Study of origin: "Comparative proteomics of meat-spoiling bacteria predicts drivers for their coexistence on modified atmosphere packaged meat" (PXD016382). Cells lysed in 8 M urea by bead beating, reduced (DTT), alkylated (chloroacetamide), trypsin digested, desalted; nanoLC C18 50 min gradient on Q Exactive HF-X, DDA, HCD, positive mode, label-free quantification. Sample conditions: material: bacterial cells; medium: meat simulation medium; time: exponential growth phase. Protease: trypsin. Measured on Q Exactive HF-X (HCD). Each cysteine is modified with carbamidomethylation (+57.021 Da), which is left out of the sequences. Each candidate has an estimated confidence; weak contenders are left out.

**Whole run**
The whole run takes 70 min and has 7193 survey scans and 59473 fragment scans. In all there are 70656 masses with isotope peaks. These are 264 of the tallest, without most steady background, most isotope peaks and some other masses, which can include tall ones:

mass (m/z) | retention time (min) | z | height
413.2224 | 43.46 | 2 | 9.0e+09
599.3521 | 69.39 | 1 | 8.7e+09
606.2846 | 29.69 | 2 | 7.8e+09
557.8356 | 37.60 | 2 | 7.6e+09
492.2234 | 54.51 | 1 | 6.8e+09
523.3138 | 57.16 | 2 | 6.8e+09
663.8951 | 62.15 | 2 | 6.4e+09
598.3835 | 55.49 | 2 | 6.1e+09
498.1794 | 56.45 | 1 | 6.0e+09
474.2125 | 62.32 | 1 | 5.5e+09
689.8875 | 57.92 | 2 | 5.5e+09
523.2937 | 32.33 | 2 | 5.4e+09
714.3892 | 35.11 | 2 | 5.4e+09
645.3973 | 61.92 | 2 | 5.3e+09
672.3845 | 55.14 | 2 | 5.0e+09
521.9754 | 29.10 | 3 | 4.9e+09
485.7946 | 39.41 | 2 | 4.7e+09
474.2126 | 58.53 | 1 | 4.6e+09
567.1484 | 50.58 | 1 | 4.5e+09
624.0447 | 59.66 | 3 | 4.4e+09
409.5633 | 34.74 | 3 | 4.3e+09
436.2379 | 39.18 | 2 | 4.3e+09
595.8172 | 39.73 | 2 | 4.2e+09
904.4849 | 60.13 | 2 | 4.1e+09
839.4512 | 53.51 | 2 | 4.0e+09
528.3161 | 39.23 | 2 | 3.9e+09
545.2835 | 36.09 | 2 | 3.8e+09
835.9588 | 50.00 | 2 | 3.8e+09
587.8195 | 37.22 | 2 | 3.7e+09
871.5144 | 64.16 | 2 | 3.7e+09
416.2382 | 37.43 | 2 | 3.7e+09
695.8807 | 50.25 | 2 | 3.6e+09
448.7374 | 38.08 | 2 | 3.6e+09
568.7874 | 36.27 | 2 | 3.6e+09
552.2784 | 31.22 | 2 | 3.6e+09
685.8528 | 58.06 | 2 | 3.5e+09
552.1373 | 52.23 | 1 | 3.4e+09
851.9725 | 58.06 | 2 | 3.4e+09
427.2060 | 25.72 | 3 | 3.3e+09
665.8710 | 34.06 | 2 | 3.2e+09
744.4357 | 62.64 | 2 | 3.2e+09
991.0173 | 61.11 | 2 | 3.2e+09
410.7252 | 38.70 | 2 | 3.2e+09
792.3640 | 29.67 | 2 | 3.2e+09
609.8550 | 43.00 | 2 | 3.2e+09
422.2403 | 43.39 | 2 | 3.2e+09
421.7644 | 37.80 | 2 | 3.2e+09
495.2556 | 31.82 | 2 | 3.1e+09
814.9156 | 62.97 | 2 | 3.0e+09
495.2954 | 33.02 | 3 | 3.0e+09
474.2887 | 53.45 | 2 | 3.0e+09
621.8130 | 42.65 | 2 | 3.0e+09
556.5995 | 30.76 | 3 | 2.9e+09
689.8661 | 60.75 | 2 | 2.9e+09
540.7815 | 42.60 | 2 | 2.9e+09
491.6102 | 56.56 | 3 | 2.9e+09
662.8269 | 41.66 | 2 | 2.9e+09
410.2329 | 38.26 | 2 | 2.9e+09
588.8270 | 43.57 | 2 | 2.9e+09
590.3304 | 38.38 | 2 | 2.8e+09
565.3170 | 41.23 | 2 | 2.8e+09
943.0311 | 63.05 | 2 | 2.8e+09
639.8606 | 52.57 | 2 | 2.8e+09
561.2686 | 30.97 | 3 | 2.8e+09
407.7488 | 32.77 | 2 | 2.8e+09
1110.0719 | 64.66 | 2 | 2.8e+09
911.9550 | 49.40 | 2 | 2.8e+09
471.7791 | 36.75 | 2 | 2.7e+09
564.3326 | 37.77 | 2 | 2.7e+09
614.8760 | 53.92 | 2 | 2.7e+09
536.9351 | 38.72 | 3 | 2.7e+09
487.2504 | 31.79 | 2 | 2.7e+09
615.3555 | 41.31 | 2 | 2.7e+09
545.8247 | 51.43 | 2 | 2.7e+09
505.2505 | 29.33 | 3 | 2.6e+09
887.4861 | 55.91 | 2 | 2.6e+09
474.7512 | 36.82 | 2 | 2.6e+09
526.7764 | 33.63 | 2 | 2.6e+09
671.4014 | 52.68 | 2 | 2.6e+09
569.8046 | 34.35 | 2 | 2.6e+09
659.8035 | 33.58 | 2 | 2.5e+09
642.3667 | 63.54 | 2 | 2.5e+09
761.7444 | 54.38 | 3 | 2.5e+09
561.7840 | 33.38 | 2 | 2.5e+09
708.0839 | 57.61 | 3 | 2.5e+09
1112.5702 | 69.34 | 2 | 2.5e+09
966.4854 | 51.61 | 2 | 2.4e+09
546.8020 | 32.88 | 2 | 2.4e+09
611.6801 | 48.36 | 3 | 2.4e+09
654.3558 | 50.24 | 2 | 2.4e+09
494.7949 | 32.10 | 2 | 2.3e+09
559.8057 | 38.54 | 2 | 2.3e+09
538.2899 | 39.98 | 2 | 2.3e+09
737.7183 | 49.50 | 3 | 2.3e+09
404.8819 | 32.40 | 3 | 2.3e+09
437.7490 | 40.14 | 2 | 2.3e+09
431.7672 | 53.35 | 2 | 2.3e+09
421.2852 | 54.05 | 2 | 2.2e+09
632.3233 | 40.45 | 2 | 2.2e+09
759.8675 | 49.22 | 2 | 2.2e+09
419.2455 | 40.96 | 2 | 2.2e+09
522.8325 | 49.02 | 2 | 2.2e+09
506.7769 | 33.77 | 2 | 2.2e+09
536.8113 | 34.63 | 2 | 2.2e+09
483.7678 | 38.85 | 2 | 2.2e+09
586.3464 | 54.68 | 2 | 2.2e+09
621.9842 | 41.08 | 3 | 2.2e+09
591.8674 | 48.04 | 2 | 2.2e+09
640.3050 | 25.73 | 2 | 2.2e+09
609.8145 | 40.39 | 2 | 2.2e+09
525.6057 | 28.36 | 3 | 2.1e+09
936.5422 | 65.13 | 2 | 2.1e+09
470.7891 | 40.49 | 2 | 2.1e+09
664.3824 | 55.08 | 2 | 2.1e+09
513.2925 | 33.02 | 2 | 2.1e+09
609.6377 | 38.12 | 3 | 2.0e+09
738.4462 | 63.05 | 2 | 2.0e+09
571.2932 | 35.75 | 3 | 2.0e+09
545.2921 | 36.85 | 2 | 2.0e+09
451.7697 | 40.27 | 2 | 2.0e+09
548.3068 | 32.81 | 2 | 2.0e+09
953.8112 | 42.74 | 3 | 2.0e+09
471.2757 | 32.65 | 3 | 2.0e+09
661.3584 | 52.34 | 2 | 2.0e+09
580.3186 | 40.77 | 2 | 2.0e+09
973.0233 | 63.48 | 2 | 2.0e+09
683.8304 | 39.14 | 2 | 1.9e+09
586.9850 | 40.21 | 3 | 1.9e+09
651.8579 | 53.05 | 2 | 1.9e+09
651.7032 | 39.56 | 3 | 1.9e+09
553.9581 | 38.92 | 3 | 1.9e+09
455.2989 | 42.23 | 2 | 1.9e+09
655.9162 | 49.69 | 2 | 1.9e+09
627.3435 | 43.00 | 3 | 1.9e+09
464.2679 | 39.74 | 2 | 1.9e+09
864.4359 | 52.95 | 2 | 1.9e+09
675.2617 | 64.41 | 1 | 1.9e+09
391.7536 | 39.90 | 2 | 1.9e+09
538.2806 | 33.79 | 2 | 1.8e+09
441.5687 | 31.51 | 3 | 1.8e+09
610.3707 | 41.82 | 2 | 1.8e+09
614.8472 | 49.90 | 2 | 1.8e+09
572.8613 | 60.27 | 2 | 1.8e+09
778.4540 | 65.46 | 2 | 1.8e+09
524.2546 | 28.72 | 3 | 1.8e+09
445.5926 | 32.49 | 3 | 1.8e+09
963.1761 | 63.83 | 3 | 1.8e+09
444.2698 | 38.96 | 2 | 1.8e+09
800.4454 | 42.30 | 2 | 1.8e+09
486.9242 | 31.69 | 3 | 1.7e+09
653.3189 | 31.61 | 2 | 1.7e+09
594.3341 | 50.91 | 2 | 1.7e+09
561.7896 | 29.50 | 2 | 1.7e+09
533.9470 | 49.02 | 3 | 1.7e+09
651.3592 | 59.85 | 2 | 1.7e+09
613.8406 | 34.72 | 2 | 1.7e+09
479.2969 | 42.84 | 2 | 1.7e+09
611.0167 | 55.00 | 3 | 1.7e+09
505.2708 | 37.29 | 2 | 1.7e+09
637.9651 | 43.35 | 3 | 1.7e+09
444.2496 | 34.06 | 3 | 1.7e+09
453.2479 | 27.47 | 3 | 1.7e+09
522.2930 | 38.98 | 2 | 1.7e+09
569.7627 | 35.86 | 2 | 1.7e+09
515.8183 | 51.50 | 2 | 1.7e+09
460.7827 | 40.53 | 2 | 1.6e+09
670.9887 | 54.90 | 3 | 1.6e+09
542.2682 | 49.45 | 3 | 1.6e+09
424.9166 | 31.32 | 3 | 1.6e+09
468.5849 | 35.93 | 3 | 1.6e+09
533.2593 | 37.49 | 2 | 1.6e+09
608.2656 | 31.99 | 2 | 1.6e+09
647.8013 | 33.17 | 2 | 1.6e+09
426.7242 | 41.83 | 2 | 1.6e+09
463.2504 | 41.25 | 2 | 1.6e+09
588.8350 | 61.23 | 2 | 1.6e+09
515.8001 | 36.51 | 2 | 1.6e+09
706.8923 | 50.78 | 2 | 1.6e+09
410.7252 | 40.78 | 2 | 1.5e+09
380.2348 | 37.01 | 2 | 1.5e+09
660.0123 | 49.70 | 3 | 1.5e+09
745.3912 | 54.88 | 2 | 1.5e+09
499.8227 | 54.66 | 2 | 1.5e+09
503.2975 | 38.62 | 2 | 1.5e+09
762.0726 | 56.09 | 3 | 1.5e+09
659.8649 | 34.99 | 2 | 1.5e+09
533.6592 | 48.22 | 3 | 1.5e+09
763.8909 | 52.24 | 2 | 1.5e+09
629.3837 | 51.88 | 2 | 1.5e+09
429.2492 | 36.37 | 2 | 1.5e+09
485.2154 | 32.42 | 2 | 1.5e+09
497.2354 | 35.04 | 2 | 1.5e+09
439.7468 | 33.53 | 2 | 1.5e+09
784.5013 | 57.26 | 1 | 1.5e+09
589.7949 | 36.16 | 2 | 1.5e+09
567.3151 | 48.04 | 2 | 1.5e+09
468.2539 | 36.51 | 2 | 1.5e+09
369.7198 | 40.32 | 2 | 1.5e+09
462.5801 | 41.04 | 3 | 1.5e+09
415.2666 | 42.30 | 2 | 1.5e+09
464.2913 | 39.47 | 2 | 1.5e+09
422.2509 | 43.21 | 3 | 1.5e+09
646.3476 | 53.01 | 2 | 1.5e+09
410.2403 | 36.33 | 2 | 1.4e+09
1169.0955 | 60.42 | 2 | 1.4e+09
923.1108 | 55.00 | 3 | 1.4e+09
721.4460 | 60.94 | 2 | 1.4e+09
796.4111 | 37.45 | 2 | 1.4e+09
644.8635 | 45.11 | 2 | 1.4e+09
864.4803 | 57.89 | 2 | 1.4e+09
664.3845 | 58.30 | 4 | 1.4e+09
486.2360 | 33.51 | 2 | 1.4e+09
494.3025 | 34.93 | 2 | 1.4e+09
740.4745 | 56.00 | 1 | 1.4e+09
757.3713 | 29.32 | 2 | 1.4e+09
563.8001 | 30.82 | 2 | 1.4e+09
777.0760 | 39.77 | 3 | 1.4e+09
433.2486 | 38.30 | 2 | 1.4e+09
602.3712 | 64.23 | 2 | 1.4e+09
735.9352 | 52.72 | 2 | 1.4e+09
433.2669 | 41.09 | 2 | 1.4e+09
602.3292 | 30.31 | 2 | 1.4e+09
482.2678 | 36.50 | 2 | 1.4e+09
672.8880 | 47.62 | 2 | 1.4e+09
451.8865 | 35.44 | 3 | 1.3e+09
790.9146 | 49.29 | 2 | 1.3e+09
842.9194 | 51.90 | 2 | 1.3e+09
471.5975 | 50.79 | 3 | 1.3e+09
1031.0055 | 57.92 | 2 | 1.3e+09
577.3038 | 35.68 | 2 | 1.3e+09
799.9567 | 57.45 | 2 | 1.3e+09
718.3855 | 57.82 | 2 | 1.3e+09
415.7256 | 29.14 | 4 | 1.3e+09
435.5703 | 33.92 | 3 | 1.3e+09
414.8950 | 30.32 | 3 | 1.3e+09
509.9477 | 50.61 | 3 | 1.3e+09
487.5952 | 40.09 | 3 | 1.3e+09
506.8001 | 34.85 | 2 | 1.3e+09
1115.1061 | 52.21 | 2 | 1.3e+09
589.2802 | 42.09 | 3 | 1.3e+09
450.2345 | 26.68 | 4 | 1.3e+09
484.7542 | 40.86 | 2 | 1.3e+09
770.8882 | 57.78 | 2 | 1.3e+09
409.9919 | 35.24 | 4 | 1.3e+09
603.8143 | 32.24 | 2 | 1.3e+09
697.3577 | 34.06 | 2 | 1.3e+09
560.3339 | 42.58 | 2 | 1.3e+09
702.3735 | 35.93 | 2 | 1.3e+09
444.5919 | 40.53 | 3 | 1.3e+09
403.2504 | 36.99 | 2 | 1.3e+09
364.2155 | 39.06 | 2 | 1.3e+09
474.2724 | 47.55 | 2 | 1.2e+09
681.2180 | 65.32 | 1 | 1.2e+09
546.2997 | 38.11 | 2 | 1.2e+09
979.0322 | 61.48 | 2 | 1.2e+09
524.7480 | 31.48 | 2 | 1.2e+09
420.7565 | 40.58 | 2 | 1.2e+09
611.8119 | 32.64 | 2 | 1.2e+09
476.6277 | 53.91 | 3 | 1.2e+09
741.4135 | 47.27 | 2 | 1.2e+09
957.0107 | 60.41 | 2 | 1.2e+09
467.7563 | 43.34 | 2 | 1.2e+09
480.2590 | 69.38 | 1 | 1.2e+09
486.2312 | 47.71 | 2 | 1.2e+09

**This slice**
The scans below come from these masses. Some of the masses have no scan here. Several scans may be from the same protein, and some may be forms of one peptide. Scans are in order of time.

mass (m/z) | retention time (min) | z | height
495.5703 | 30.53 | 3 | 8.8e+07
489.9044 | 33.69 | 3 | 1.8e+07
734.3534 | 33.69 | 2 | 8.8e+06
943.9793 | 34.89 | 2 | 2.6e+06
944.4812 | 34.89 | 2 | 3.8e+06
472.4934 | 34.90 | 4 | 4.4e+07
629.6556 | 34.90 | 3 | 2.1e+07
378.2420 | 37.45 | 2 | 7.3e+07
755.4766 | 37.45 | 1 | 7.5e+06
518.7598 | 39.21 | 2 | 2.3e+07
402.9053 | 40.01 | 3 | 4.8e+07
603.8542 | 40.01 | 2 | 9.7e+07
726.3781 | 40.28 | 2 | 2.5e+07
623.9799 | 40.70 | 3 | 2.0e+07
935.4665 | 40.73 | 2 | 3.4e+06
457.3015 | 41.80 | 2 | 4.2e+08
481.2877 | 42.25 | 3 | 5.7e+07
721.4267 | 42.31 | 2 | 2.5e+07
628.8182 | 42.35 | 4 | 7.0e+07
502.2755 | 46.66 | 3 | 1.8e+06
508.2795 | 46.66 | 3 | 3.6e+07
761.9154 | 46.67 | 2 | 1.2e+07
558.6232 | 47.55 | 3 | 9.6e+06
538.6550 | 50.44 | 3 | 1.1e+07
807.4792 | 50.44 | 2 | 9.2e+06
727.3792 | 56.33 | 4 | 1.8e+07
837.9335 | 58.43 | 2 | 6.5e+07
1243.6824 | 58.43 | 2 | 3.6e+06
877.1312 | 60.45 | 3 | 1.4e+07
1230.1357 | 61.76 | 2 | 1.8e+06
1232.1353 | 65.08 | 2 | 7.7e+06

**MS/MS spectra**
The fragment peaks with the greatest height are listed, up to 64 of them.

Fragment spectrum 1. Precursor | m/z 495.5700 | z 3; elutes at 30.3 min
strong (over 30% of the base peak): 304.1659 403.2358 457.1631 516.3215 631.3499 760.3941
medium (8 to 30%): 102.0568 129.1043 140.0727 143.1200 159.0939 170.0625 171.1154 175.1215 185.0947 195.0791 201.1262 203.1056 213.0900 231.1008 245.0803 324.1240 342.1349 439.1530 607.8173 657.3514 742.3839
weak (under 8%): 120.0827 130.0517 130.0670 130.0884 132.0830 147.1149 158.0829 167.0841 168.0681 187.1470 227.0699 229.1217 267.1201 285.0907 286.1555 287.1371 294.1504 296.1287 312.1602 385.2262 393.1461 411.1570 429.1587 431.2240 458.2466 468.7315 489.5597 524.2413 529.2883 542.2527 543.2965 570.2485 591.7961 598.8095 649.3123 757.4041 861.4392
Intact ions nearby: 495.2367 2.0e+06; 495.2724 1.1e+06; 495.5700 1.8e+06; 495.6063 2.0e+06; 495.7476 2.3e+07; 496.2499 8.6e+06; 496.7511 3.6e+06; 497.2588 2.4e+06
Interpreted peaks: 130.09 y(1)-NH3+, 147.11 y(1)+, 159.09 immonium W, 294.15 y(2)+, 489.56 p-NH3+++, 591.80 y(10)++, 649.31 y(11)++
Match: WDTLEKDNSTM[Oxidation]K as its M+1 isotope (prob. 25%)
Source protein: GTPase Der (der, A0A2R8A0H8), if the peptide is right

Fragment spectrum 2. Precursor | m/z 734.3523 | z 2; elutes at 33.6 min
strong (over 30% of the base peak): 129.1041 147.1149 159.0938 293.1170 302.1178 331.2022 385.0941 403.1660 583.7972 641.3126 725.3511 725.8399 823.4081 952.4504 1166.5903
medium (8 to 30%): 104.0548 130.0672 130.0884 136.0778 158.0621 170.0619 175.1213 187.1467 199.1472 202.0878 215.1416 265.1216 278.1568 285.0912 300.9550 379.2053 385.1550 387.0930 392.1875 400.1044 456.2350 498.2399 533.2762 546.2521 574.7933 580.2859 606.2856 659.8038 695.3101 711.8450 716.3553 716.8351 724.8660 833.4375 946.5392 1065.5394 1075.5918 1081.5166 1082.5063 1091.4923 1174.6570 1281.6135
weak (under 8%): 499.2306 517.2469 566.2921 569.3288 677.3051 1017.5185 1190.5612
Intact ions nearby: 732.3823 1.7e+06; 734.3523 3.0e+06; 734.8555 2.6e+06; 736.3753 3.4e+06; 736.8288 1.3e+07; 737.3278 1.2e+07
Interpreted peaks: 104.05 immonium M, 129.10 y(1)-H2O+, 130.09 y(1)-NH3+, 147.11 y(1)+, 159.09 immonium W, 187.15 internal-TL-CO, 215.14 internal-TL, 278.16 y(2)+, 302.12 b(2)+, 379.21 y(3)+, 385.16 b(3)-H2O+, 403.17 b(3)+, 498.24 b(4)-H2O+, 533.28 y(9)++, 574.79 y(10)-H2O++, 580.29 y(5)+, 583.80 y(10)++, 641.31 y(11)++, 677.31 y(6)-H2O+, 695.31 y(6)+, 725.35 p-H2O++, 725.84 p-NH3++, 823.41 y(7)+, 952.45 y(8)+, 1065.54 y(9)+, 1166.59 y(10)+, 1281.61 y(11)+
Match: WDTLEKDNSTMK (prob. 99%)
Source protein: GTPase Der (der, A0A2R8A0H8)

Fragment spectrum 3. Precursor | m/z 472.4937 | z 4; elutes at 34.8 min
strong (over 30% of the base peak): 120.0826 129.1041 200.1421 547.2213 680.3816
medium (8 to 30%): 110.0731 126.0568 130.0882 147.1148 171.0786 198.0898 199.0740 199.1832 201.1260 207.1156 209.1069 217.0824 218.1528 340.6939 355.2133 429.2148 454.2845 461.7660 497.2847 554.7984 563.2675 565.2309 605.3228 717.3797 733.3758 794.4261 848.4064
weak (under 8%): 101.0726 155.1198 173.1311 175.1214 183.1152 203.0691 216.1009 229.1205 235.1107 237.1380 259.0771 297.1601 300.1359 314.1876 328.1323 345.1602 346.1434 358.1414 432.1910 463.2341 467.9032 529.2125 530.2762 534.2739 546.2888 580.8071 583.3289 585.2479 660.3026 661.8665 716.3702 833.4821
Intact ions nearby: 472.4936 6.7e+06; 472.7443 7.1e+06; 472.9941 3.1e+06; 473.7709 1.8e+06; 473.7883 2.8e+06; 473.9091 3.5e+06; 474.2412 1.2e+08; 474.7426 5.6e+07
Interpreted peaks: 101.07 a(1)+, 110.07 immonium H, 120.08 immonium F, 129.10 y(1)-H2O+, 130.09 y(1)-NH3+, 147.11 y(1)+, 198.09 b(2)-H2O+, 199.07 b(2)-NH3+, 200.14 y(2)-H2O+, 201.13 y(2)-NH3+, 203.07 internal-SD, 207.12 internal-SF-CO, 209.11 internal-HA, 216.10 b(2)+, 218.15 y(2)+, 229.12 internal-DL, 235.11 internal-SF, 237.14 internal-VH, 314.19 internal-AKN, 340.69 y(6)++, 345.16 b(3)-H2O+, 346.14 b(3)-NH3+, 355.21 y(3)+, 429.21 internal-DAKN, 432.19 b(4)-H2O+, 454.28 y(4)+, 461.77 y(8)++, 463.23 internal-PEVH, 497.28 y(9)++, 534.27 internal-PEVHA, 546.29 y(10)-NH3++, 547.22 b(5)-H2O+, 554.80 y(10)++, 565.23 b(5)+, 583.33 y(5)+, 605.32 y(11)++, 660.30 b(6)-H2O+, 661.87 y(12)++, 680.38 y(6)+, 794.43 y(7)+
Match: QSFSDLTDAKNPEVHAK (prob. 99%)
Source protein: Alkaline shock response membrane anchor protein AmaP (CKN69_00110, A0A2R7ZWH2)

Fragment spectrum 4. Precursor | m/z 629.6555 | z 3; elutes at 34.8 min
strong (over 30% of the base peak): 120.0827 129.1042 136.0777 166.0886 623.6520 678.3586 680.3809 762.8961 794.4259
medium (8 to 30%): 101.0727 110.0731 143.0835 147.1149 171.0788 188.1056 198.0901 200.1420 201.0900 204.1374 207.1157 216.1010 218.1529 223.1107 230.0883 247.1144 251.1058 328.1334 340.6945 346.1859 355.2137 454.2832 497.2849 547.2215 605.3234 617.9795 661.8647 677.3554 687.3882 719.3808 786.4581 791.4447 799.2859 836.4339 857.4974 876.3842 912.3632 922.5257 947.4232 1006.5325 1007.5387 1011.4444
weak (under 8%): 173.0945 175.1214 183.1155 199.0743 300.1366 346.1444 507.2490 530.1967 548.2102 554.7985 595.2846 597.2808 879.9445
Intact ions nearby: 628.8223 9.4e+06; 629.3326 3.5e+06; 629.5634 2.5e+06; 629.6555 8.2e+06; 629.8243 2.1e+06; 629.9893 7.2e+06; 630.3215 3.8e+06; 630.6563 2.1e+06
Same neutral mass as scan 3, in a different charge state and at about the same time. Shared peaks include scan 3's y(4)+, y(6)+, y(6)++, y(7)+, y(9)++, y(10)++, y(11)++ and y(12)++.
Interpreted peaks: 101.07 a(1)+, 110.07 immonium H, 120.08 immonium F, 129.10 y(1)-H2O+, 147.11 y(1)+, 188.11 a(2)+, 198.09 b(2)-H2O+, 199.07 b(2)-NH3+, 200.14 y(2)-H2O+, 216.10 b(2)+, 218.15 y(2)+, 340.69 y(6)++, 346.14 b(3)-NH3+, 355.21 y(3)+, 454.28 y(4)+, 497.28 y(9)++, 547.22 b(5)-H2O+, 548.21 b(5)-NH3+, 554.80 y(10)++, 595.28 b(11)-H2O++, 605.32 y(11)++, 623.65 p-H2O+++, 661.86 y(12)++, 680.38 y(6)+, 719.38 y(13)++, 762.90 y(14)++, 794.43 y(7)+, 836.43 y(15)++, 876.38 b(8)-H2O+, 879.94 y(16)++, 922.53 y(8)+, 947.42 b(9)-H2O+
Match: QSFSDLTDAKNPEVHAK (prob. 99%)
Source protein: Alkaline shock response membrane anchor protein AmaP (CKN69_00110, A0A2R7ZWH2)

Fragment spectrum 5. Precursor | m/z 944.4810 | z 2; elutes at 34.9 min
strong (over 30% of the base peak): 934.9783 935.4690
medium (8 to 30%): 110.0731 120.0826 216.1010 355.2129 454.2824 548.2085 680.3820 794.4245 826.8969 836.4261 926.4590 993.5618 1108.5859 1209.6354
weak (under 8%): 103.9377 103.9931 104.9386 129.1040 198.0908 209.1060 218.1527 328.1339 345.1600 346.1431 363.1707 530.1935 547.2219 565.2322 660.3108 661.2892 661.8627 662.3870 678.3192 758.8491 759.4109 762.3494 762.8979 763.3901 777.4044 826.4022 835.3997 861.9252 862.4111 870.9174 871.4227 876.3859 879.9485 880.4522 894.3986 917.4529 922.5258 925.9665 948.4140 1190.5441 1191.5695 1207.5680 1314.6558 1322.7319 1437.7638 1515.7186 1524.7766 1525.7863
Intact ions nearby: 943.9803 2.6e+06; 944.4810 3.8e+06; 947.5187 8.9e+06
Interpreted peaks: 110.07 immonium H, 120.08 immonium F, 129.10 y(1)-H2O+, 198.09 b(2)-H2O+, 209.11 internal-HA, 216.10 b(2)+, 218.15 y(2)+, 345.16 b(3)-H2O+, 346.14 b(3)-NH3+, 355.21 y(3)+, 363.17 b(3)+, 454.28 y(4)+, 547.22 b(5)-H2O+, 548.21 b(5)-NH3+, 565.23 b(5)+, 660.31 b(6)-H2O+, 661.29 b(6)-NH3+, 661.86 y(12)++, 678.32 b(6)+, 680.38 y(6)+, 762.35 b(7)-NH3+, 762.90 y(14)++, 777.40 y(7)-NH3+, 794.42 y(7)+, 826.40 b(15)-H2O++, 826.90 b(15)-NH3++, 835.40 b(15)++, 836.43 y(15)++, 861.93 b(16)-H2O++, 862.41 b(16)-NH3++, 870.92 b(16)++, 871.42 y(16)-NH3++, 876.39 b(8)-H2O+, 879.95 y(16)++, 880.45 y(16)++ isotope, 894.40 b(8)+, 922.53 y(8)+, 934.98 p-H2O++, 935.47 p-NH3++, 948.41 b(9)-NH3+, 993.56 y(9)+, 1108.59 y(10)+, 1190.54 b(11)-NH3+, 1207.57 b(11)+, 1209.64 y(11)+, 1322.73 y(12)+, 1437.76 y(13)+, 1515.72 b(14)-NH3+, 1524.78 y(14)+, 1525.79 y(14)+ isotope
Match: QSFSDLTDAKNPEVHAK as its M+1 isotope (prob. 99%)
Source protein: Alkaline shock response membrane anchor protein AmaP (CKN69_00110, A0A2R7ZWH2)

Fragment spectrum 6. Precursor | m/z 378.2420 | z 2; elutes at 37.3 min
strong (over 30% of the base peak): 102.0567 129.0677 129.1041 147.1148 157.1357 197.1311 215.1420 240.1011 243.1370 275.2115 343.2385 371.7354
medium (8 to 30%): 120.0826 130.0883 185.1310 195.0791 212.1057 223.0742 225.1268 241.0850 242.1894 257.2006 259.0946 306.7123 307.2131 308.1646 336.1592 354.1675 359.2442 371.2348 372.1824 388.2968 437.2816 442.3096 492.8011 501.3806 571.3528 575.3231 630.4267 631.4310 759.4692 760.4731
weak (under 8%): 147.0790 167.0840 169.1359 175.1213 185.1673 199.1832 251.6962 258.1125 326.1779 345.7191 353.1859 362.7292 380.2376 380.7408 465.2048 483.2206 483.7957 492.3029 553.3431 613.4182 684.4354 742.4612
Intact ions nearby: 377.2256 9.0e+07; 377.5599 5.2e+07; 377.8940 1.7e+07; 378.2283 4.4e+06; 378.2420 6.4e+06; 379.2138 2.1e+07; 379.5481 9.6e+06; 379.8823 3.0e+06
Interpreted peaks: 102.06 immonium E, 129.10 y(1)-H2O+, 130.09 y(1)-NH3+, 147.11 y(1)+, 157.14 a(2)+, 185.13 b(2)+, 308.16 internal-EVP-H2O, 326.18 internal-EVP, 343.24 y(3)+, 442.31 y(4)+, 553.34 y(5)-H2O+, 571.35 y(5)+, 684.44 y(6)+
Match: ALEVPVK (prob. 99%)
Source protein: Alkaline shock response membrane anchor protein AmaP (CKN69_00110, A0A2R7ZWH2)
Likely interfering peptide: EQLEEIIKK (3+), giving 258.11 b(2)+, 275.21 y(2)+, 388.30 y(3)+, 501.38 y(4)+, 630.43 y(5)+, 759.47 y(6)+

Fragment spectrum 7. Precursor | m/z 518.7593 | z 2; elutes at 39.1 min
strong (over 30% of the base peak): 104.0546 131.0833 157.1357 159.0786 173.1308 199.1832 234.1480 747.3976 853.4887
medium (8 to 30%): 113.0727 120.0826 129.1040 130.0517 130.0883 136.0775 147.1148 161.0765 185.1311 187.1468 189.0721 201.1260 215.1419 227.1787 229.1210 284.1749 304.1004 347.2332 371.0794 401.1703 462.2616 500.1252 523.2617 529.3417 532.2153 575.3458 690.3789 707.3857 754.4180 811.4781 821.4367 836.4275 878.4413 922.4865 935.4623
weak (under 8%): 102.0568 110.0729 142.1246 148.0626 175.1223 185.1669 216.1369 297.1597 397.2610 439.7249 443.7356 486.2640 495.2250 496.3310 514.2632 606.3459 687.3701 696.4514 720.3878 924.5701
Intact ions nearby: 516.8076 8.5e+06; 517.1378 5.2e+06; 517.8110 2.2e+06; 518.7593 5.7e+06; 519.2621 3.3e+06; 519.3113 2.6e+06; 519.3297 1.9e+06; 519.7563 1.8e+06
Interpreted peaks: 104.05 immonium M, 129.10 y(1)-H2O+, 130.09 y(1)-NH3+, 131.08 a(2)+, 147.11 y(1)+, 159.08 b(2)+, 161.08 internal-GM-CO, 173.13 internal-IS-CO, 189.07 internal-GM, 201.13 internal-IS, 216.14 y(2)-H2O+, 229.12 internal-DI, 234.15 y(2)+, 304.10 internal-MGD, 347.23 y(3)+, 401.17 internal-GDID, 439.72 y(8)++, 462.26 y(4)+, 575.35 y(5)+, 690.38 y(6)+, 747.40 y(7)+, 878.44 y(8)+, 935.46 y(9)+
Match: TGMGDIDISK (prob. 99%)
Source protein: Alkaline shock response membrane anchor protein AmaP (CKN69_00110, A0A2R7ZWH2)
Likely interfering peptide: LLDTVVIHK (2+), giving 227.18 b(2)+, 284.17 y(2)+, 397.26 y(3)+, 496.33 y(4)+, 696.45 y(6)+, 811.48 y(7)+, 924.57 y(8)+

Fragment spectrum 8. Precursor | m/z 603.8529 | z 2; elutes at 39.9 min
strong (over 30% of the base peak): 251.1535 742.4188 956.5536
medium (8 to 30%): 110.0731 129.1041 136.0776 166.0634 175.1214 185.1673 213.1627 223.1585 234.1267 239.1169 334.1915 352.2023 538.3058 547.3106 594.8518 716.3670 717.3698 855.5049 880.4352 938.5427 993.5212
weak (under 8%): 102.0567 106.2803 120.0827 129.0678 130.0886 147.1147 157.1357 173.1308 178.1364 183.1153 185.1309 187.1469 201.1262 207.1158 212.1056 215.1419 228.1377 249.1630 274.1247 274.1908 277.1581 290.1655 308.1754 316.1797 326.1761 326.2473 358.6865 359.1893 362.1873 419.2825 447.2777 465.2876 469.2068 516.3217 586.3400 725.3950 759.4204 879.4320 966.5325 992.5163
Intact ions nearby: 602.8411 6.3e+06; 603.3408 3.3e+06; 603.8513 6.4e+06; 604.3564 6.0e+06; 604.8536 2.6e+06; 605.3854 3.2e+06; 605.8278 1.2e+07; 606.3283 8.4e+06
Interpreted peaks: 102.06 immonium E, 110.07 immonium H, 175.12 y(1)+, 185.17 internal-VI-CO, 187.15 internal-TL-CO, 213.16 internal-VI, 215.14 internal-TL, 223.16 a(2)+, 239.12 internal-HT, 251.15 b(2)+, 326.18 internal-PEV, 334.19 b(3)-H2O+, 352.20 b(3)+, 447.28 b(4)-H2O+, 465.29 b(4)+, 516.32 y(4)+, 538.31 y(9)-H2O++, 547.31 y(9)++, 594.85 p-H2O++, 725.40 y(6)-NH3+, 742.42 y(6)+, 855.50 y(7)+, 938.54 y(8)-H2O+, 956.55 y(8)+
Match: LHTLPEVIER (prob. 99%)
Source protein: GTPase Der (der, A0A2R8A0H8)

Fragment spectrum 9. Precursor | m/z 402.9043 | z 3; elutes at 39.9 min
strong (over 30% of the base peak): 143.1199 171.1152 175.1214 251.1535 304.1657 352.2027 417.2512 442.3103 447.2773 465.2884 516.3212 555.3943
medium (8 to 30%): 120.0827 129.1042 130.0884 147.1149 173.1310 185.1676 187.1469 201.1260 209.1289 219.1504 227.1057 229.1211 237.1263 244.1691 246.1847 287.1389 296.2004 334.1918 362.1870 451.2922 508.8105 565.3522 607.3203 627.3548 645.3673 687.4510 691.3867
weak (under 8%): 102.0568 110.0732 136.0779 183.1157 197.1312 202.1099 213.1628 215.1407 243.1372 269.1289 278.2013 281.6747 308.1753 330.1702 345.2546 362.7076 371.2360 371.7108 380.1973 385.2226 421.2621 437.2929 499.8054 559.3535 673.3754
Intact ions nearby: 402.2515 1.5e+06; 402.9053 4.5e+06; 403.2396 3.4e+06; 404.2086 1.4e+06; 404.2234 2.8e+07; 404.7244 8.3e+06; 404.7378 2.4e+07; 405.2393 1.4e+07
Same neutral mass as scan 8, in a different charge state and at about the same time. Shared peaks include scan 8's b(2)+, b(3)+, b(4)+, y(1)+ and y(4)+.
Interpreted peaks: 102.06 immonium E, 110.07 immonium H, 175.12 y(1)+, 185.17 internal-VI-CO, 187.15 internal-TL-CO, 197.13 internal-TL-H2O, 201.13 internal-EV-CO, 209.13 y(3)++, 213.16 internal-VI, 215.14 internal-TL, 227.11 internal-PE, 229.12 internal-EV, 243.14 internal-IE, 251.15 b(2)+, 281.67 b(5)++, 287.14 y(2)-NH3+, 304.17 y(2)+, 334.19 b(3)-H2O+, 352.20 b(3)+, 362.71 y(6)-H2O++, 371.71 y(6)++, 417.25 y(3)+, 437.29 a(4)+, 447.28 b(4)-H2O+, 465.29 b(4)+, 516.32 y(4)+, 627.35 y(5)-H2O+, 645.37 y(5)+, 673.38 b(6)-H2O+, 691.39 b(6)+
Match: LHTLPEVIER (prob. 99%)
Source protein: GTPase Der (der, A0A2R8A0H8)

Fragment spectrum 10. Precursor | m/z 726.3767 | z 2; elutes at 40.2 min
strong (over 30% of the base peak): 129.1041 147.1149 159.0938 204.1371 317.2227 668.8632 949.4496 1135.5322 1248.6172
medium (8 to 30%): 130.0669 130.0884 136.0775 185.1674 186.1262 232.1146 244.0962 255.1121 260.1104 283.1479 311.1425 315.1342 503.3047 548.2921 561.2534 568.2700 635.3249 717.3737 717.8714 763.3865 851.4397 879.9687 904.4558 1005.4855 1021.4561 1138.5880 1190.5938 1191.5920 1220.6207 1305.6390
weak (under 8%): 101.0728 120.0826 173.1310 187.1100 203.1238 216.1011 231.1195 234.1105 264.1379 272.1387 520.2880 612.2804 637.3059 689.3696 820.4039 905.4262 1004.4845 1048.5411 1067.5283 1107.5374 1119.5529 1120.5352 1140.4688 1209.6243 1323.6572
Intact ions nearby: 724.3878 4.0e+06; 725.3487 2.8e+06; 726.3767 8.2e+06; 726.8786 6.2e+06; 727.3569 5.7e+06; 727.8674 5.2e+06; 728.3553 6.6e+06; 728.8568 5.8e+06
Interpreted peaks: 101.07 immonium Q, 129.10 y(1)-H2O+, 130.09 y(1)-NH3+, 136.08 immonium Y, 147.11 y(1)+, 159.09 immonium W, 186.13 y(2)-H2O+, 187.11 y(2)-NH3+, 204.14 y(2)+, 216.10 internal-SQ, 255.11 b(2)-NH3+, 272.14 b(2)+, 317.22 y(3)+, 503.30 y(4)+, 548.29 b(4)+, 568.27 b(9)++, 635.32 b(5)+, 668.86 y(11)++, 689.37 y(6)+, 717.37 p-H2O++, 763.39 b(6)+, 820.40 b(7)+, 949.45 b(8)+, 1067.53 y(9)+, 1107.54 a(9)+, 1135.53 b(9)+, 1220.62 a(10)+, 1248.62 b(10)+, 1305.64 b(11)+
Match: DRIYSQGEWLGK (prob. 99%)
Source protein: GTPase Der (der, A0A2R8A0H8)
Likely interfering peptide: NEASSITISMNGTK (2+), giving 244.10 b(2)+, 315.13 b(3)+, 637.31 y(6)+, 851.44 y(8)+, 1138.59 y(11)+, 1209.62 y(12)+

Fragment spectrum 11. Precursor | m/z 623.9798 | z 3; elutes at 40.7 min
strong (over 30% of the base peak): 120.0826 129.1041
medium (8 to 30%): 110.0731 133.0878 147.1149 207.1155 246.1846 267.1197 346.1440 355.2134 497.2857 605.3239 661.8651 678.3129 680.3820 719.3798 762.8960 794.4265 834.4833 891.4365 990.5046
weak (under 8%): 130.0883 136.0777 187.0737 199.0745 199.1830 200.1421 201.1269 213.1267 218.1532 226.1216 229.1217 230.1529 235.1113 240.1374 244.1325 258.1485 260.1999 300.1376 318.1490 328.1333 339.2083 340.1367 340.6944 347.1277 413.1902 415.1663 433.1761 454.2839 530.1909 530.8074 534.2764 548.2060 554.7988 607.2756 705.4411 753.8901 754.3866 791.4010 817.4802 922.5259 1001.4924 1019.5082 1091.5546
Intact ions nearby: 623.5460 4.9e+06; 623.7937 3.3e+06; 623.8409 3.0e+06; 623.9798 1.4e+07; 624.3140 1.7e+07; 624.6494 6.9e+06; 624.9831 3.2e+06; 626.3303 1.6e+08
Against scan 4, the neutral mass is about 17.03 Da lighter. The peaks in common include that scan's y(7)+, y(8)+, y(9)++, y(10)++, y(11)++, y(12)++, y(13)++ and y(14)++. Moved by the same mass: that scan's b(2)+ to 199.07.
Interpreted peaks: 110.07 immonium H, 120.08 immonium F, 129.10 y(1)-H2O+, 130.09 y(1)-NH3+, 147.11 y(1)+, 187.07 internal-DA, 199.07 b(2)+, 200.14 y(2)-H2O+, 201.13 y(2)-NH3+, 207.12 internal-SF-CO, 218.15 y(2)+, 235.11 internal-SF, 318.15 a(3)+, 328.13 b(3)-H2O+, 340.69 y(6)++, 346.14 b(3)+, 355.21 y(3)+, 415.17 b(4)-H2O+, 433.18 b(4)+, 454.28 y(4)+, 497.29 y(9)++, 530.19 b(5)-H2O+, 534.28 internal-PEVHA, 548.21 b(5)+, 554.80 y(10)++, 605.32 y(11)++, 661.87 y(12)++, 680.38 y(6)+, 719.38 y(13)++, 753.89 y(14)-H2O++, 754.39 y(14)-NH3++, 762.90 y(14)++, 794.43 y(7)+, 922.53 y(8)+, 1091.55 y(10)-NH3+
Match: [Gln->pyro-Glu]-QSFSDLTDAKNPEVHAK (prob. 99%)
Source protein: Alkaline shock response membrane anchor protein AmaP (CKN69_00110, A0A2R7ZWH2)
Likely interfering peptide: EVDLIASEDTR (2+), giving 229.12 b(2)+, 607.28 y(5)+, 678.31 y(6)+, 791.40 y(7)+, 1019.51 y(9)+

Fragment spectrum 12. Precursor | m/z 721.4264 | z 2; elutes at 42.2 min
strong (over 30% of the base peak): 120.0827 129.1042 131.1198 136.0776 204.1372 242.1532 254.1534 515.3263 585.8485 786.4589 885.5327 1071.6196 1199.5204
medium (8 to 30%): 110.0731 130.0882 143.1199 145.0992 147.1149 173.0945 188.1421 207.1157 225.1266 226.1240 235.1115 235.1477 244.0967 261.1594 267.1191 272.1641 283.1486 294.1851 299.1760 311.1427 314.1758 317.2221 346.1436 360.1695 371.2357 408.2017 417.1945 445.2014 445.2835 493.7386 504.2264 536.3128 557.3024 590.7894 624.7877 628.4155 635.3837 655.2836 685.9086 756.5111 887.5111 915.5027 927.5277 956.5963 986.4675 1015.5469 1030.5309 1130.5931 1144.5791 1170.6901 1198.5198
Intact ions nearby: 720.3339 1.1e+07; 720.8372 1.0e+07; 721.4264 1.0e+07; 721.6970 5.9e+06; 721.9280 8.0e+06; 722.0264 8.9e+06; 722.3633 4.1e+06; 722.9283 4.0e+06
Interpreted peaks: 129.10 y(1)-H2O+, 130.09 y(1)-NH3+, 145.10 a(2)+, 147.11 y(1)+, 173.09 b(2)+, 204.14 y(2)+, 254.15 b(3)-H2O+, 272.16 b(3)+, 314.18 internal-VVD, 317.22 y(3)+, 371.24 b(4)+, 515.33 y(5)+, 536.31 y(10)++, 557.30 b(6)+, 585.85 y(11)++, 628.42 y(6)+, 635.38 y(12)++, 685.91 y(13)++, 756.51 y(7)+, 927.53 b(9)+, 956.60 y(9)+, 1071.62 y(10)+, 1170.69 y(11)+
Match: ATVVDAEKLPTLGK (prob. 99%)
Source protein: Alkaline shock response membrane anchor protein AmaP (CKN69_00110, A0A2R7ZWH2)
Likely interfering peptide: YFDQTPAGSIVSR (2+), giving 311.14 b(2)+, 655.28 b(5)+, 786.46 y(8)+, 887.51 y(9)+, 1130.59 y(11)+

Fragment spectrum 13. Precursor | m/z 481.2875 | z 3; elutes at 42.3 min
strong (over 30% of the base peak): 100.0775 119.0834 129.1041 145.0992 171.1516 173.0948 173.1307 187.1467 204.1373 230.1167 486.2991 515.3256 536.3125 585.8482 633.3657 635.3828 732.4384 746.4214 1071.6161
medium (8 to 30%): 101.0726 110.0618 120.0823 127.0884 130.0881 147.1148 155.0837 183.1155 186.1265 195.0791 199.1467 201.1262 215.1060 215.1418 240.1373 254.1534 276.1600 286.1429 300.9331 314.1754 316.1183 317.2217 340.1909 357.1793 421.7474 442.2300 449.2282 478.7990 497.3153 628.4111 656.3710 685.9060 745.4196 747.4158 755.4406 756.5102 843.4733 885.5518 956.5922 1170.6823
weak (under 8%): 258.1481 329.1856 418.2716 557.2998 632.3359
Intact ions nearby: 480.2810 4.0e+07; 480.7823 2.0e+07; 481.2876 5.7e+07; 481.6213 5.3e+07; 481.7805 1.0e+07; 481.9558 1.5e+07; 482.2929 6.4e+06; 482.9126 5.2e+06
Same neutral mass as scan 12, at another charge and at about the same time. Recurring here: that scan's y(7)+, y(9)+, y(10)+, y(10)++, y(11)+, y(11)++, y(12)++ and y(13)++.
Interpreted peaks: 129.10 y(1)-H2O+, 130.09 y(1)-NH3+, 145.10 a(2)+, 147.11 y(1)+, 155.08 b(2)-H2O+, 171.15 internal-VV-CO, 173.09 b(2)+, 186.13 y(2)-H2O+, 187.15 internal-TL-CO, 199.15 internal-VV, 201.13 y(4)-NH3++, 204.14 y(2)+, 215.11 internal-VD, 215.14 internal-TL, 240.14 internal-EK-H2O, 254.15 b(3)-H2O+, 258.15 internal-EK, 286.14 internal-VDA, 314.18 internal-VVD, 316.12 internal-DAE, 317.22 y(3)+, 329.19 internal-AEK, 418.27 y(4)+, 478.80 y(9)++, 497.32 y(5)-H2O+, 515.33 y(5)+, 536.31 y(10)++, 557.30 b(6)+, 585.85 y(11)++, 628.41 y(6)+, 635.38 y(12)++, 685.91 y(13)++, 756.51 y(7)+, 885.55 y(8)+, 956.59 y(9)+, 1071.62 y(10)+, 1170.68 y(11)+
Match: ATVVDAEKLPTLGK (prob. 99%)
Source protein: Alkaline shock response membrane anchor protein AmaP (CKN69_00110, A0A2R7ZWH2)

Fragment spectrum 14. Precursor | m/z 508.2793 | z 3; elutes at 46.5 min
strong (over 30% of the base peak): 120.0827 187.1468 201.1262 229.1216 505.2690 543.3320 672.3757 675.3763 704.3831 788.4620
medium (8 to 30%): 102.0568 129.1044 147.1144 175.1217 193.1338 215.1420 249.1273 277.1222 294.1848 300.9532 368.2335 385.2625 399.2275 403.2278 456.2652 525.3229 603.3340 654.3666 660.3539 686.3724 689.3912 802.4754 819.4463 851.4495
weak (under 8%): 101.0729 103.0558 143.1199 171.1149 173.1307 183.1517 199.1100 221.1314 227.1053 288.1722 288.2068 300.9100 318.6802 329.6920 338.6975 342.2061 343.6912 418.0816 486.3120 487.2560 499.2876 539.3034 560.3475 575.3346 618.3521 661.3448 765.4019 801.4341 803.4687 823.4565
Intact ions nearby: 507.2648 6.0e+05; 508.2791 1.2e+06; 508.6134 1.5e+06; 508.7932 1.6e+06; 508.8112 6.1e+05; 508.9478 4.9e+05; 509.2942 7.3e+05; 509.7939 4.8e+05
Interpreted peaks: 102.06 immonium E, 120.08 immonium F, 171.11 internal-TP-CO, 175.12 y(1)+, 193.13 y(3)++, 199.11 internal-TP, 221.13 internal-FT-CO, 249.13 internal-FT, 277.12 internal-FE, 288.21 y(2)+, 343.69 b(6)-H2O++, 368.23 y(3)-NH3+, 385.26 y(3)+, 456.27 b(4)+, 486.31 y(4)+, 525.32 y(5)-H2O+, 543.33 y(5)+, 575.33 a(5)+, 603.33 b(5)+, 654.37 y(6)-H2O+, 672.38 y(6)+, 686.37 b(6)-H2O+, 704.38 b(6)+, 801.43 y(7)-H2O+, 819.45 y(7)+, 823.46 a(7)+, 851.45 b(7)+
Match: IRDAFTFEGTPIR (prob. 99%)
Source protein: GTPase Der (der, A0A2R8A0H8)
Likely interfering peptide: DILGIPSSSK (2+), giving 147.11 y(1)+, 229.12 b(2)+, 342.21 b(3)+, 399.23 b(4)+, 505.27 y(5)+, 618.35 y(6)+, 675.38 y(7)+, 788.46 y(8)+

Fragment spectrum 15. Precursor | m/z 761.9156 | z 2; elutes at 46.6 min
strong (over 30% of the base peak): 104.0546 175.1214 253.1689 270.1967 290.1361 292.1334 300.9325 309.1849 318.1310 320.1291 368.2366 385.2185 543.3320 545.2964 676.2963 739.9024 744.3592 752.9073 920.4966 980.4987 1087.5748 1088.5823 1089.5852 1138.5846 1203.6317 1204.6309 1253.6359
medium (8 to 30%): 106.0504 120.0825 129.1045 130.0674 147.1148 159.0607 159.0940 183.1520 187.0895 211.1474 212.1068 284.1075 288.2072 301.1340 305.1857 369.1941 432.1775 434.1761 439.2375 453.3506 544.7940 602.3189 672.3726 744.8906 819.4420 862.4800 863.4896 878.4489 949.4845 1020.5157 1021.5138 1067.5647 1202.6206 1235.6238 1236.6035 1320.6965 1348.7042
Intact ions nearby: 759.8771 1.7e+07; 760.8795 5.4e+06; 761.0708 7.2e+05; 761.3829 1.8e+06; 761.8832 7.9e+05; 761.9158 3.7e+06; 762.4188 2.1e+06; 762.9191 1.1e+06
Same neutral mass as scan 14, in a different charge state and at about the same time. Shared peaks include that scan's y(1)+, y(2)+, y(5)+, y(6)+ and y(7)+.
Interpreted peaks: 120.08 immonium F, 175.12 y(1)+, 253.17 b(2)-NH3+, 270.20 b(2)+, 288.21 y(2)+, 368.24 y(3)-NH3+, 385.22 b(3)+, 439.24 b(4)-NH3+, 543.33 y(5)+, 672.37 y(6)+, 752.91 p-H2O++, 819.44 y(7)+, 920.50 y(8)+, 980.50 b(8)+, 1067.56 y(9)+, 1235.62 b(11)+, 1236.60 y(11)-NH3+, 1253.64 y(11)+, 1348.70 b(12)+
Match: IRDAFTFEGTPIR (prob. 99%)
Source protein: GTPase Der (der, A0A2R8A0H8)

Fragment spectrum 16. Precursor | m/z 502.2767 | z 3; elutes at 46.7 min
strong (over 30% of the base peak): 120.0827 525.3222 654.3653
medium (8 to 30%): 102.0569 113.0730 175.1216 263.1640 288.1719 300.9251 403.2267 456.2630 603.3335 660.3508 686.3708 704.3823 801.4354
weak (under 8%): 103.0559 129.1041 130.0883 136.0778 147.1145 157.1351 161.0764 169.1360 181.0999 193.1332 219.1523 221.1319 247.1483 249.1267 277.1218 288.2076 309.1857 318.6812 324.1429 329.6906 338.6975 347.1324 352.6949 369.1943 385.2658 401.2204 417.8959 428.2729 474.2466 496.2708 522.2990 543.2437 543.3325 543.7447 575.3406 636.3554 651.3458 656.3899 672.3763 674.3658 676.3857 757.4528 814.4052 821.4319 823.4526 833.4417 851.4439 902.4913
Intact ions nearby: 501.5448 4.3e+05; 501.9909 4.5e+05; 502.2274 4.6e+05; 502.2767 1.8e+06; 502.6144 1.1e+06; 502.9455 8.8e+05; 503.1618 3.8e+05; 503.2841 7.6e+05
Interpreted peaks: no assignments
Match: no confident match

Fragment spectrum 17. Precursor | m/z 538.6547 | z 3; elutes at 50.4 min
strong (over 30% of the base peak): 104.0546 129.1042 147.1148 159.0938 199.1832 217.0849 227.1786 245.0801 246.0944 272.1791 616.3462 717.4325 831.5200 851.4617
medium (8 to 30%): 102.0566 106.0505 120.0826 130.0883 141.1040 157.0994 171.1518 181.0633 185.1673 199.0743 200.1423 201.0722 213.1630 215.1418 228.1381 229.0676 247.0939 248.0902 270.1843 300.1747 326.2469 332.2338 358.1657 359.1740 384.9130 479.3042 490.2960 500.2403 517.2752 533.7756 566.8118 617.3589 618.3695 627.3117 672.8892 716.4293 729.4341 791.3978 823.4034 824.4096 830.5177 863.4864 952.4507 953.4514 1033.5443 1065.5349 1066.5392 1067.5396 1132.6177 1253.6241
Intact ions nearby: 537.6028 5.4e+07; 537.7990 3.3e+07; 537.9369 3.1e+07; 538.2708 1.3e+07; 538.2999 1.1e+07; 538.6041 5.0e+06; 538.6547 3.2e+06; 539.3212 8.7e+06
Interpreted peaks: 102.06 immonium E, 129.10 a(2)+, 130.09 y(1)-NH3+, 147.11 y(1)+, 157.10 b(2)+, 159.09 immonium W, 270.18 b(3)+, 326.25 internal-VII, 490.30 y(4)+, 517.28 y(8)++, 566.81 y(9)++, 616.35 y(10)++, 672.89 y(11)++, 729.43 y(12)++, 791.40 y(6)+, 1033.54 y(8)+, 1132.62 y(9)+
Match: GVIIVVNKWDTLEK (prob. 99%)
Source protein: GTPase Der (der, A0A2R8A0H8)

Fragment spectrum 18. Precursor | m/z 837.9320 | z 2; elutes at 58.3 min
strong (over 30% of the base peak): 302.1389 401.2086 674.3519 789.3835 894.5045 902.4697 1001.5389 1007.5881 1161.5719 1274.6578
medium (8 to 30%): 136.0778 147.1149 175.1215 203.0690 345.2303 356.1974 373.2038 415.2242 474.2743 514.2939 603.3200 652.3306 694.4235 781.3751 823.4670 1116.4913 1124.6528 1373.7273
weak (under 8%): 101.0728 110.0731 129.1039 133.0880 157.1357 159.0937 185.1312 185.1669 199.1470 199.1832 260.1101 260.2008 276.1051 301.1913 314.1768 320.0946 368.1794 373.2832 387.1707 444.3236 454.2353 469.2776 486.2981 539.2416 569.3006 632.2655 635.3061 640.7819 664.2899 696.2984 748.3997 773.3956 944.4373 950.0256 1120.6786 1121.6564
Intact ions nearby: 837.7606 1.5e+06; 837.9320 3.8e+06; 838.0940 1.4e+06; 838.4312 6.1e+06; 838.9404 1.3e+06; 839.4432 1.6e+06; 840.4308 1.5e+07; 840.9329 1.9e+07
Interpreted peaks: 175.12 y(1)+, 199.15 internal-VV, 203.07 b(2)+, 260.11 internal-CV, 302.14 b(3)+, 314.18 internal-DVV, 345.23 y(3)+, 401.21 b(4)+, 474.27 y(4)+, 486.30 a(5)+, 514.29 b(5)+, 603.32 y(5)+, 674.35 y(6)+, 773.40 b(7)+, 789.38 y(7)+, 902.47 y(8)+, 1001.54 y(9)+, 1161.57 y(10)+, 1274.66 y(11)+, 1373.73 y(12)+
Match: SDVVLCVLDAEEGIR (prob. 99%)
Source protein: GTPase Der (der, A0A2R8A0H8)

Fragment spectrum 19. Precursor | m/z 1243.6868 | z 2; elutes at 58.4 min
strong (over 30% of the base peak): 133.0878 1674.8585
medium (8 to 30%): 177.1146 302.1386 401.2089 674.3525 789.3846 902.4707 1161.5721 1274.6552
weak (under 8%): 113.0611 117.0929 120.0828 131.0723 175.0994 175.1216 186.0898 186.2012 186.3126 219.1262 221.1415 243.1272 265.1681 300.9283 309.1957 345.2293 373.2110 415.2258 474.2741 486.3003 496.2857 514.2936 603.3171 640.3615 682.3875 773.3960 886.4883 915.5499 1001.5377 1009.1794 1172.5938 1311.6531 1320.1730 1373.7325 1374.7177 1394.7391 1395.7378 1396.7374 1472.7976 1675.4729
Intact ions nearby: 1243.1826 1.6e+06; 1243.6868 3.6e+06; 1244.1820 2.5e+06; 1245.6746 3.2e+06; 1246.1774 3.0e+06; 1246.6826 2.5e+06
Interpreted peaks: 175.12 y(1)+, 302.14 internal-SDV, 345.23 y(3)+, 401.21 internal-SDVV, 474.27 y(4)+, 603.32 y(5)+, 674.35 y(6)+, 789.38 y(7)+, 902.47 y(8)+, 1001.54 y(9)+, 1161.57 y(10)+, 1274.66 y(11)+, 1373.73 y(12)+, 1472.80 y(13)+, 1674.86 y(15)+
Match: ALRAIERSDVVLCVLDAEEGIR as its M+2 isotope (prob. 99%)
Source protein: GTPase Der (der, A0A2R8A0H8)

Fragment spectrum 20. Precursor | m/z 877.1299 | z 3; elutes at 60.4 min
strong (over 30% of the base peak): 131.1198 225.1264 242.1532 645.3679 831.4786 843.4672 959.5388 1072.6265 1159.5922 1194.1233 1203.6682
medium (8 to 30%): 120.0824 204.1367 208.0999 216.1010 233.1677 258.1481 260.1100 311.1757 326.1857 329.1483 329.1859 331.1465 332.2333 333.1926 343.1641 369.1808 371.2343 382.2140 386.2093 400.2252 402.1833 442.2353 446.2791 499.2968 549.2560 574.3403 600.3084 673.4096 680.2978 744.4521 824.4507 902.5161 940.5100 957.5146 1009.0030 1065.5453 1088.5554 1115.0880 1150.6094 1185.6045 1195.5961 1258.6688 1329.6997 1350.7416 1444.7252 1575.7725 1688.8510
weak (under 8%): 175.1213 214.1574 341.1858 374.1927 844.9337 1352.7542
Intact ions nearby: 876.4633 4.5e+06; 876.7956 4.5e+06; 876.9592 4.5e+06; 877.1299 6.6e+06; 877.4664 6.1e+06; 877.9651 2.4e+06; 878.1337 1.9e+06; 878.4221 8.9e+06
Interpreted peaks: 204.14 y(2)+, 214.16 a(2)+, 216.10 internal-QS, 225.13 b(2)-NH3+, 242.15 b(2)+, 258.15 internal-SAV, 311.18 b(3)-H2O+, 329.15 internal-NDV, 329.19 b(3)+, 332.23 y(3)+, 343.16 internal-LND, 371.23 internal-SAVL, 382.21 b(4)-H2O+, 386.21 internal-QSAV, 400.23 b(4)+, 442.24 internal-VLND, 499.30 b(5)+, 645.37 y(6)+, 843.47 y(8)+, 844.93 y(16)++, 957.51 y(9)+, 1009.00 y(19)++, 1065.55 y(20)++, 1088.56 y(10)+, 1115.09 y(21)++, 1150.61 y(22)++, 1159.59 y(11)+, 1185.60 y(23)-NH3++, 1194.12 y(23)++, 1258.67 y(12)+, 1329.70 y(13)+, 1444.73 y(14)+, 1575.77 y(15)+, 1688.85 y(16)+
Match: IQSAVLNDVIMDAVAMNPTPTDKGK as its M+1 isotope (prob. 99%)
Source protein: GTPase Der (der, A0A2R8A0H8)

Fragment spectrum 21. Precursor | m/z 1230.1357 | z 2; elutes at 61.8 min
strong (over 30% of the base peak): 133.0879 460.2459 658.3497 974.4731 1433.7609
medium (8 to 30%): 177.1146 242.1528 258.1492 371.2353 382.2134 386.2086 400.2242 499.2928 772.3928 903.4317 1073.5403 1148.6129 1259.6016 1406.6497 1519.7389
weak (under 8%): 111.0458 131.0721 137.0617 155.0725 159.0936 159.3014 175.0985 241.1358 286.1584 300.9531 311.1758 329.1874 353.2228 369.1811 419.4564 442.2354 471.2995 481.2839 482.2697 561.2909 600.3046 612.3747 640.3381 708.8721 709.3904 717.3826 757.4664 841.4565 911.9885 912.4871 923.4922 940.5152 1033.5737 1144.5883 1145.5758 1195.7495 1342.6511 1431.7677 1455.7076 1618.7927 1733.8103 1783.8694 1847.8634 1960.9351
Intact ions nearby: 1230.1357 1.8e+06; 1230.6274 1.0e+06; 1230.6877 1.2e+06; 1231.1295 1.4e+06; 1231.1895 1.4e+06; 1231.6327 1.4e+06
Interpreted peaks: 242.15 b(2)+, 258.15 internal-SAV, 311.18 b(3)-H2O+, 329.19 b(3)+, 371.24 internal-SAVL, 382.21 b(4)-H2O+, 386.21 internal-QSAV, 400.22 b(4)+, 442.24 y(4)-H2O+, 460.25 y(4)+, 471.30 a(5)+, 481.28 b(5)-H2O+, 482.27 b(5)-NH3+, 499.29 b(5)+, 561.29 y(5)+, 612.37 b(6)+, 640.34 y(6)-H2O+, 658.35 y(6)+, 709.39 b(7)-NH3+, 772.39 y(7)+, 841.46 b(8)+, 903.43 y(8)+, 923.49 b(9)-NH3+, 940.52 b(9)+, 974.47 y(9)+, 1073.54 y(10)+, 1144.59 y(11)+, 1259.60 y(12)+, 1342.65 y(13)-CH4SO+, 1406.65 y(13)+, 1519.74 y(14)+, 1618.79 y(15)+, 1733.81 y(16)+, 1783.87 b(17)-H2O+, 1847.86 y(17)+, 1960.94 y(18)+
Match: IQSAVLNDVIM[Oxidation]DAVAMNPTPTDK (prob. 90%)
Source protein: GTPase Der (der, A0A2R8A0H8)

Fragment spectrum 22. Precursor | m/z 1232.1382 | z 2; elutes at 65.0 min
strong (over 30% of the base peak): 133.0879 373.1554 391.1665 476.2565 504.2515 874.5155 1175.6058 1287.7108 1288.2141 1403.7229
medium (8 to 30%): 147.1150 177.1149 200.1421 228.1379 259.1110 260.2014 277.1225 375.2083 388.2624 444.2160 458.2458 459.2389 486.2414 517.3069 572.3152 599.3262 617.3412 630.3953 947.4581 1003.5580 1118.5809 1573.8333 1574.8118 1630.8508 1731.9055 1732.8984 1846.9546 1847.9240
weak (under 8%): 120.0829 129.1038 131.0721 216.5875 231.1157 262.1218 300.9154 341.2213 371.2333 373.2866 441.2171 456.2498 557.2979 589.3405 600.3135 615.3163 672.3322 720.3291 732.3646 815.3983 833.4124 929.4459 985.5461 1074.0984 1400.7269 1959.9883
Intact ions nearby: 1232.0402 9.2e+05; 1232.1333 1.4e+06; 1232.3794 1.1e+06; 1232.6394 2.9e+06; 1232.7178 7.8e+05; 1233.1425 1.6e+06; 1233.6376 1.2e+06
Interpreted peaks: 120.08 immonium F, 129.10 y(1)-H2O+, 147.12 y(1)+, 200.14 internal-NI-CO, 228.14 internal-NI, 259.11 b(2)-H2O+, 260.20 y(2)+, 262.12 internal-FN, 277.12 b(2)+, 341.22 internal-NII, 371.23 y(3)-NH3+, 373.16 b(3)-H2O+, 375.21 internal-FNI, 388.26 y(3)+, 391.17 b(3)+, 456.25 internal-NIID, 476.26 a(4)+, 486.24 b(4)-H2O+, 504.25 b(4)+, 517.31 y(4)+, 589.34 a(5)+, 599.33 b(5)-H2O+, 600.31 b(5)-NH3+, 617.34 b(5)+, 630.40 y(5)+, 732.36 b(6)+, 815.40 b(7)-H2O+, 833.41 b(7)+, 874.52 y(7)+, 929.45 b(9)-H2O+, 947.46 b(9)+, 985.55 y(8)-H2O+, 1003.56 y(8)+, 1118.58 y(9)+, 1175.61 y(10)+, 1403.72 y(12)+, 1573.83 y(14)+, 1630.85 y(15)+, 1731.91 y(16)+, 1732.90 y(16)+ isotope
Match: EFNIIDTGGIDIGDEPFLEQIK (prob. 99%)
Source protein: GTPase Der (der, A0A2R8A0H8)

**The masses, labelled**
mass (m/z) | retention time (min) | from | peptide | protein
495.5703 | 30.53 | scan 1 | WDTLEKDNSTM[Oxidation]K as its M+1 isotope (only a guess) | der, if the peptide is right
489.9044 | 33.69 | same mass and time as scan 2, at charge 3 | WDTLEKDNSTMK | der
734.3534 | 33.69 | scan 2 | WDTLEKDNSTMK | der
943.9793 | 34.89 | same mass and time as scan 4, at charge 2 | QSFSDLTDAKNPEVHAK | Alkaline shock response membrane anchor protein AmaP (A0A2R7ZWH2)
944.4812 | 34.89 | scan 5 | QSFSDLTDAKNPEVHAK as its M+1 isotope | Alkaline shock response membrane anchor protein AmaP (A0A2R7ZWH2)
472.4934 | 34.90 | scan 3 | QSFSDLTDAKNPEVHAK | Alkaline shock response membrane anchor protein AmaP (A0A2R7ZWH2)
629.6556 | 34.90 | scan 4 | QSFSDLTDAKNPEVHAK | Alkaline shock response membrane anchor protein AmaP (A0A2R7ZWH2)
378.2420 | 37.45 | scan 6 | ALEVPVK | Alkaline shock response membrane anchor protein AmaP (A0A2R7ZWH2)
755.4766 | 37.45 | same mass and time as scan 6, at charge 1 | ALEVPVK | Alkaline shock response membrane anchor protein AmaP (A0A2R7ZWH2)
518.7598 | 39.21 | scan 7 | TGMGDIDISK | Alkaline shock response membrane anchor protein AmaP (A0A2R7ZWH2)
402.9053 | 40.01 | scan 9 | LHTLPEVIER | der
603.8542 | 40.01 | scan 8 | LHTLPEVIER | der
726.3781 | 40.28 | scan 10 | DRIYSQGEWLGK | der
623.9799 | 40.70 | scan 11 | [Gln->pyro-Glu]-QSFSDLTDAKNPEVHAK | Alkaline shock response membrane anchor protein AmaP (A0A2R7ZWH2)
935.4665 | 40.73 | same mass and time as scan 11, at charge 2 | [Gln->pyro-Glu]-QSFSDLTDAKNPEVHAK | Alkaline shock response membrane anchor protein AmaP (A0A2R7ZWH2)
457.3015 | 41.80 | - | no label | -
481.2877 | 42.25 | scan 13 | ATVVDAEKLPTLGK | Alkaline shock response membrane anchor protein AmaP (A0A2R7ZWH2)
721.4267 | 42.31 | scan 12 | ATVVDAEKLPTLGK | Alkaline shock response membrane anchor protein AmaP (A0A2R7ZWH2)
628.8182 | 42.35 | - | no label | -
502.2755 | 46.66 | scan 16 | no label | -
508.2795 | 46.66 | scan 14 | IRDAFTFEGTPIR | der
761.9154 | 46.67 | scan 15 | IRDAFTFEGTPIR | der
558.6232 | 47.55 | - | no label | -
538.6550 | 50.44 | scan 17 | GVIIVVNKWDTLEK | der
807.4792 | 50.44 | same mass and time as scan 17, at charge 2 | GVIIVVNKWDTLEK | der
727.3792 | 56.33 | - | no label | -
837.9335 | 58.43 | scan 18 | SDVVLCVLDAEEGIR | der
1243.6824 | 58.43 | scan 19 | ALRAIERSDVVLCVLDAEEGIR as its M+2 isotope | der
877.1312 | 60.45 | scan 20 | IQSAVLNDVIMDAVAMNPTPTDKGK as its M+1 isotope | der
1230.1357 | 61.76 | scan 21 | IQSAVLNDVIM[Oxidation]DAVAMNPTPTDK | der
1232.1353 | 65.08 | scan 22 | EFNIIDTGGIDIGDEPFLEQIK | der

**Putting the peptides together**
- Scans 2, 8, 9, 10, 14, 15, 17, 18, 19, 20, 21 and 22: 10 peptides of GTPase Der (der, A0A2R8A0H8). These scans cover residues 40-73, 252-273, 289-308, 337-346, 355-379 and 418-430 of its 437 residues. Scan 1 may belong here too.
- Scans 3, 4, 5, 6, 7, 11, 12 and 13: 4 peptides of Alkaline shock response membrane anchor protein AmaP (CKN69_00110, A0A2R7ZWH2). These scans cover residues 83-92, 101-117, 131-144 and 157-163 of its 188 residues.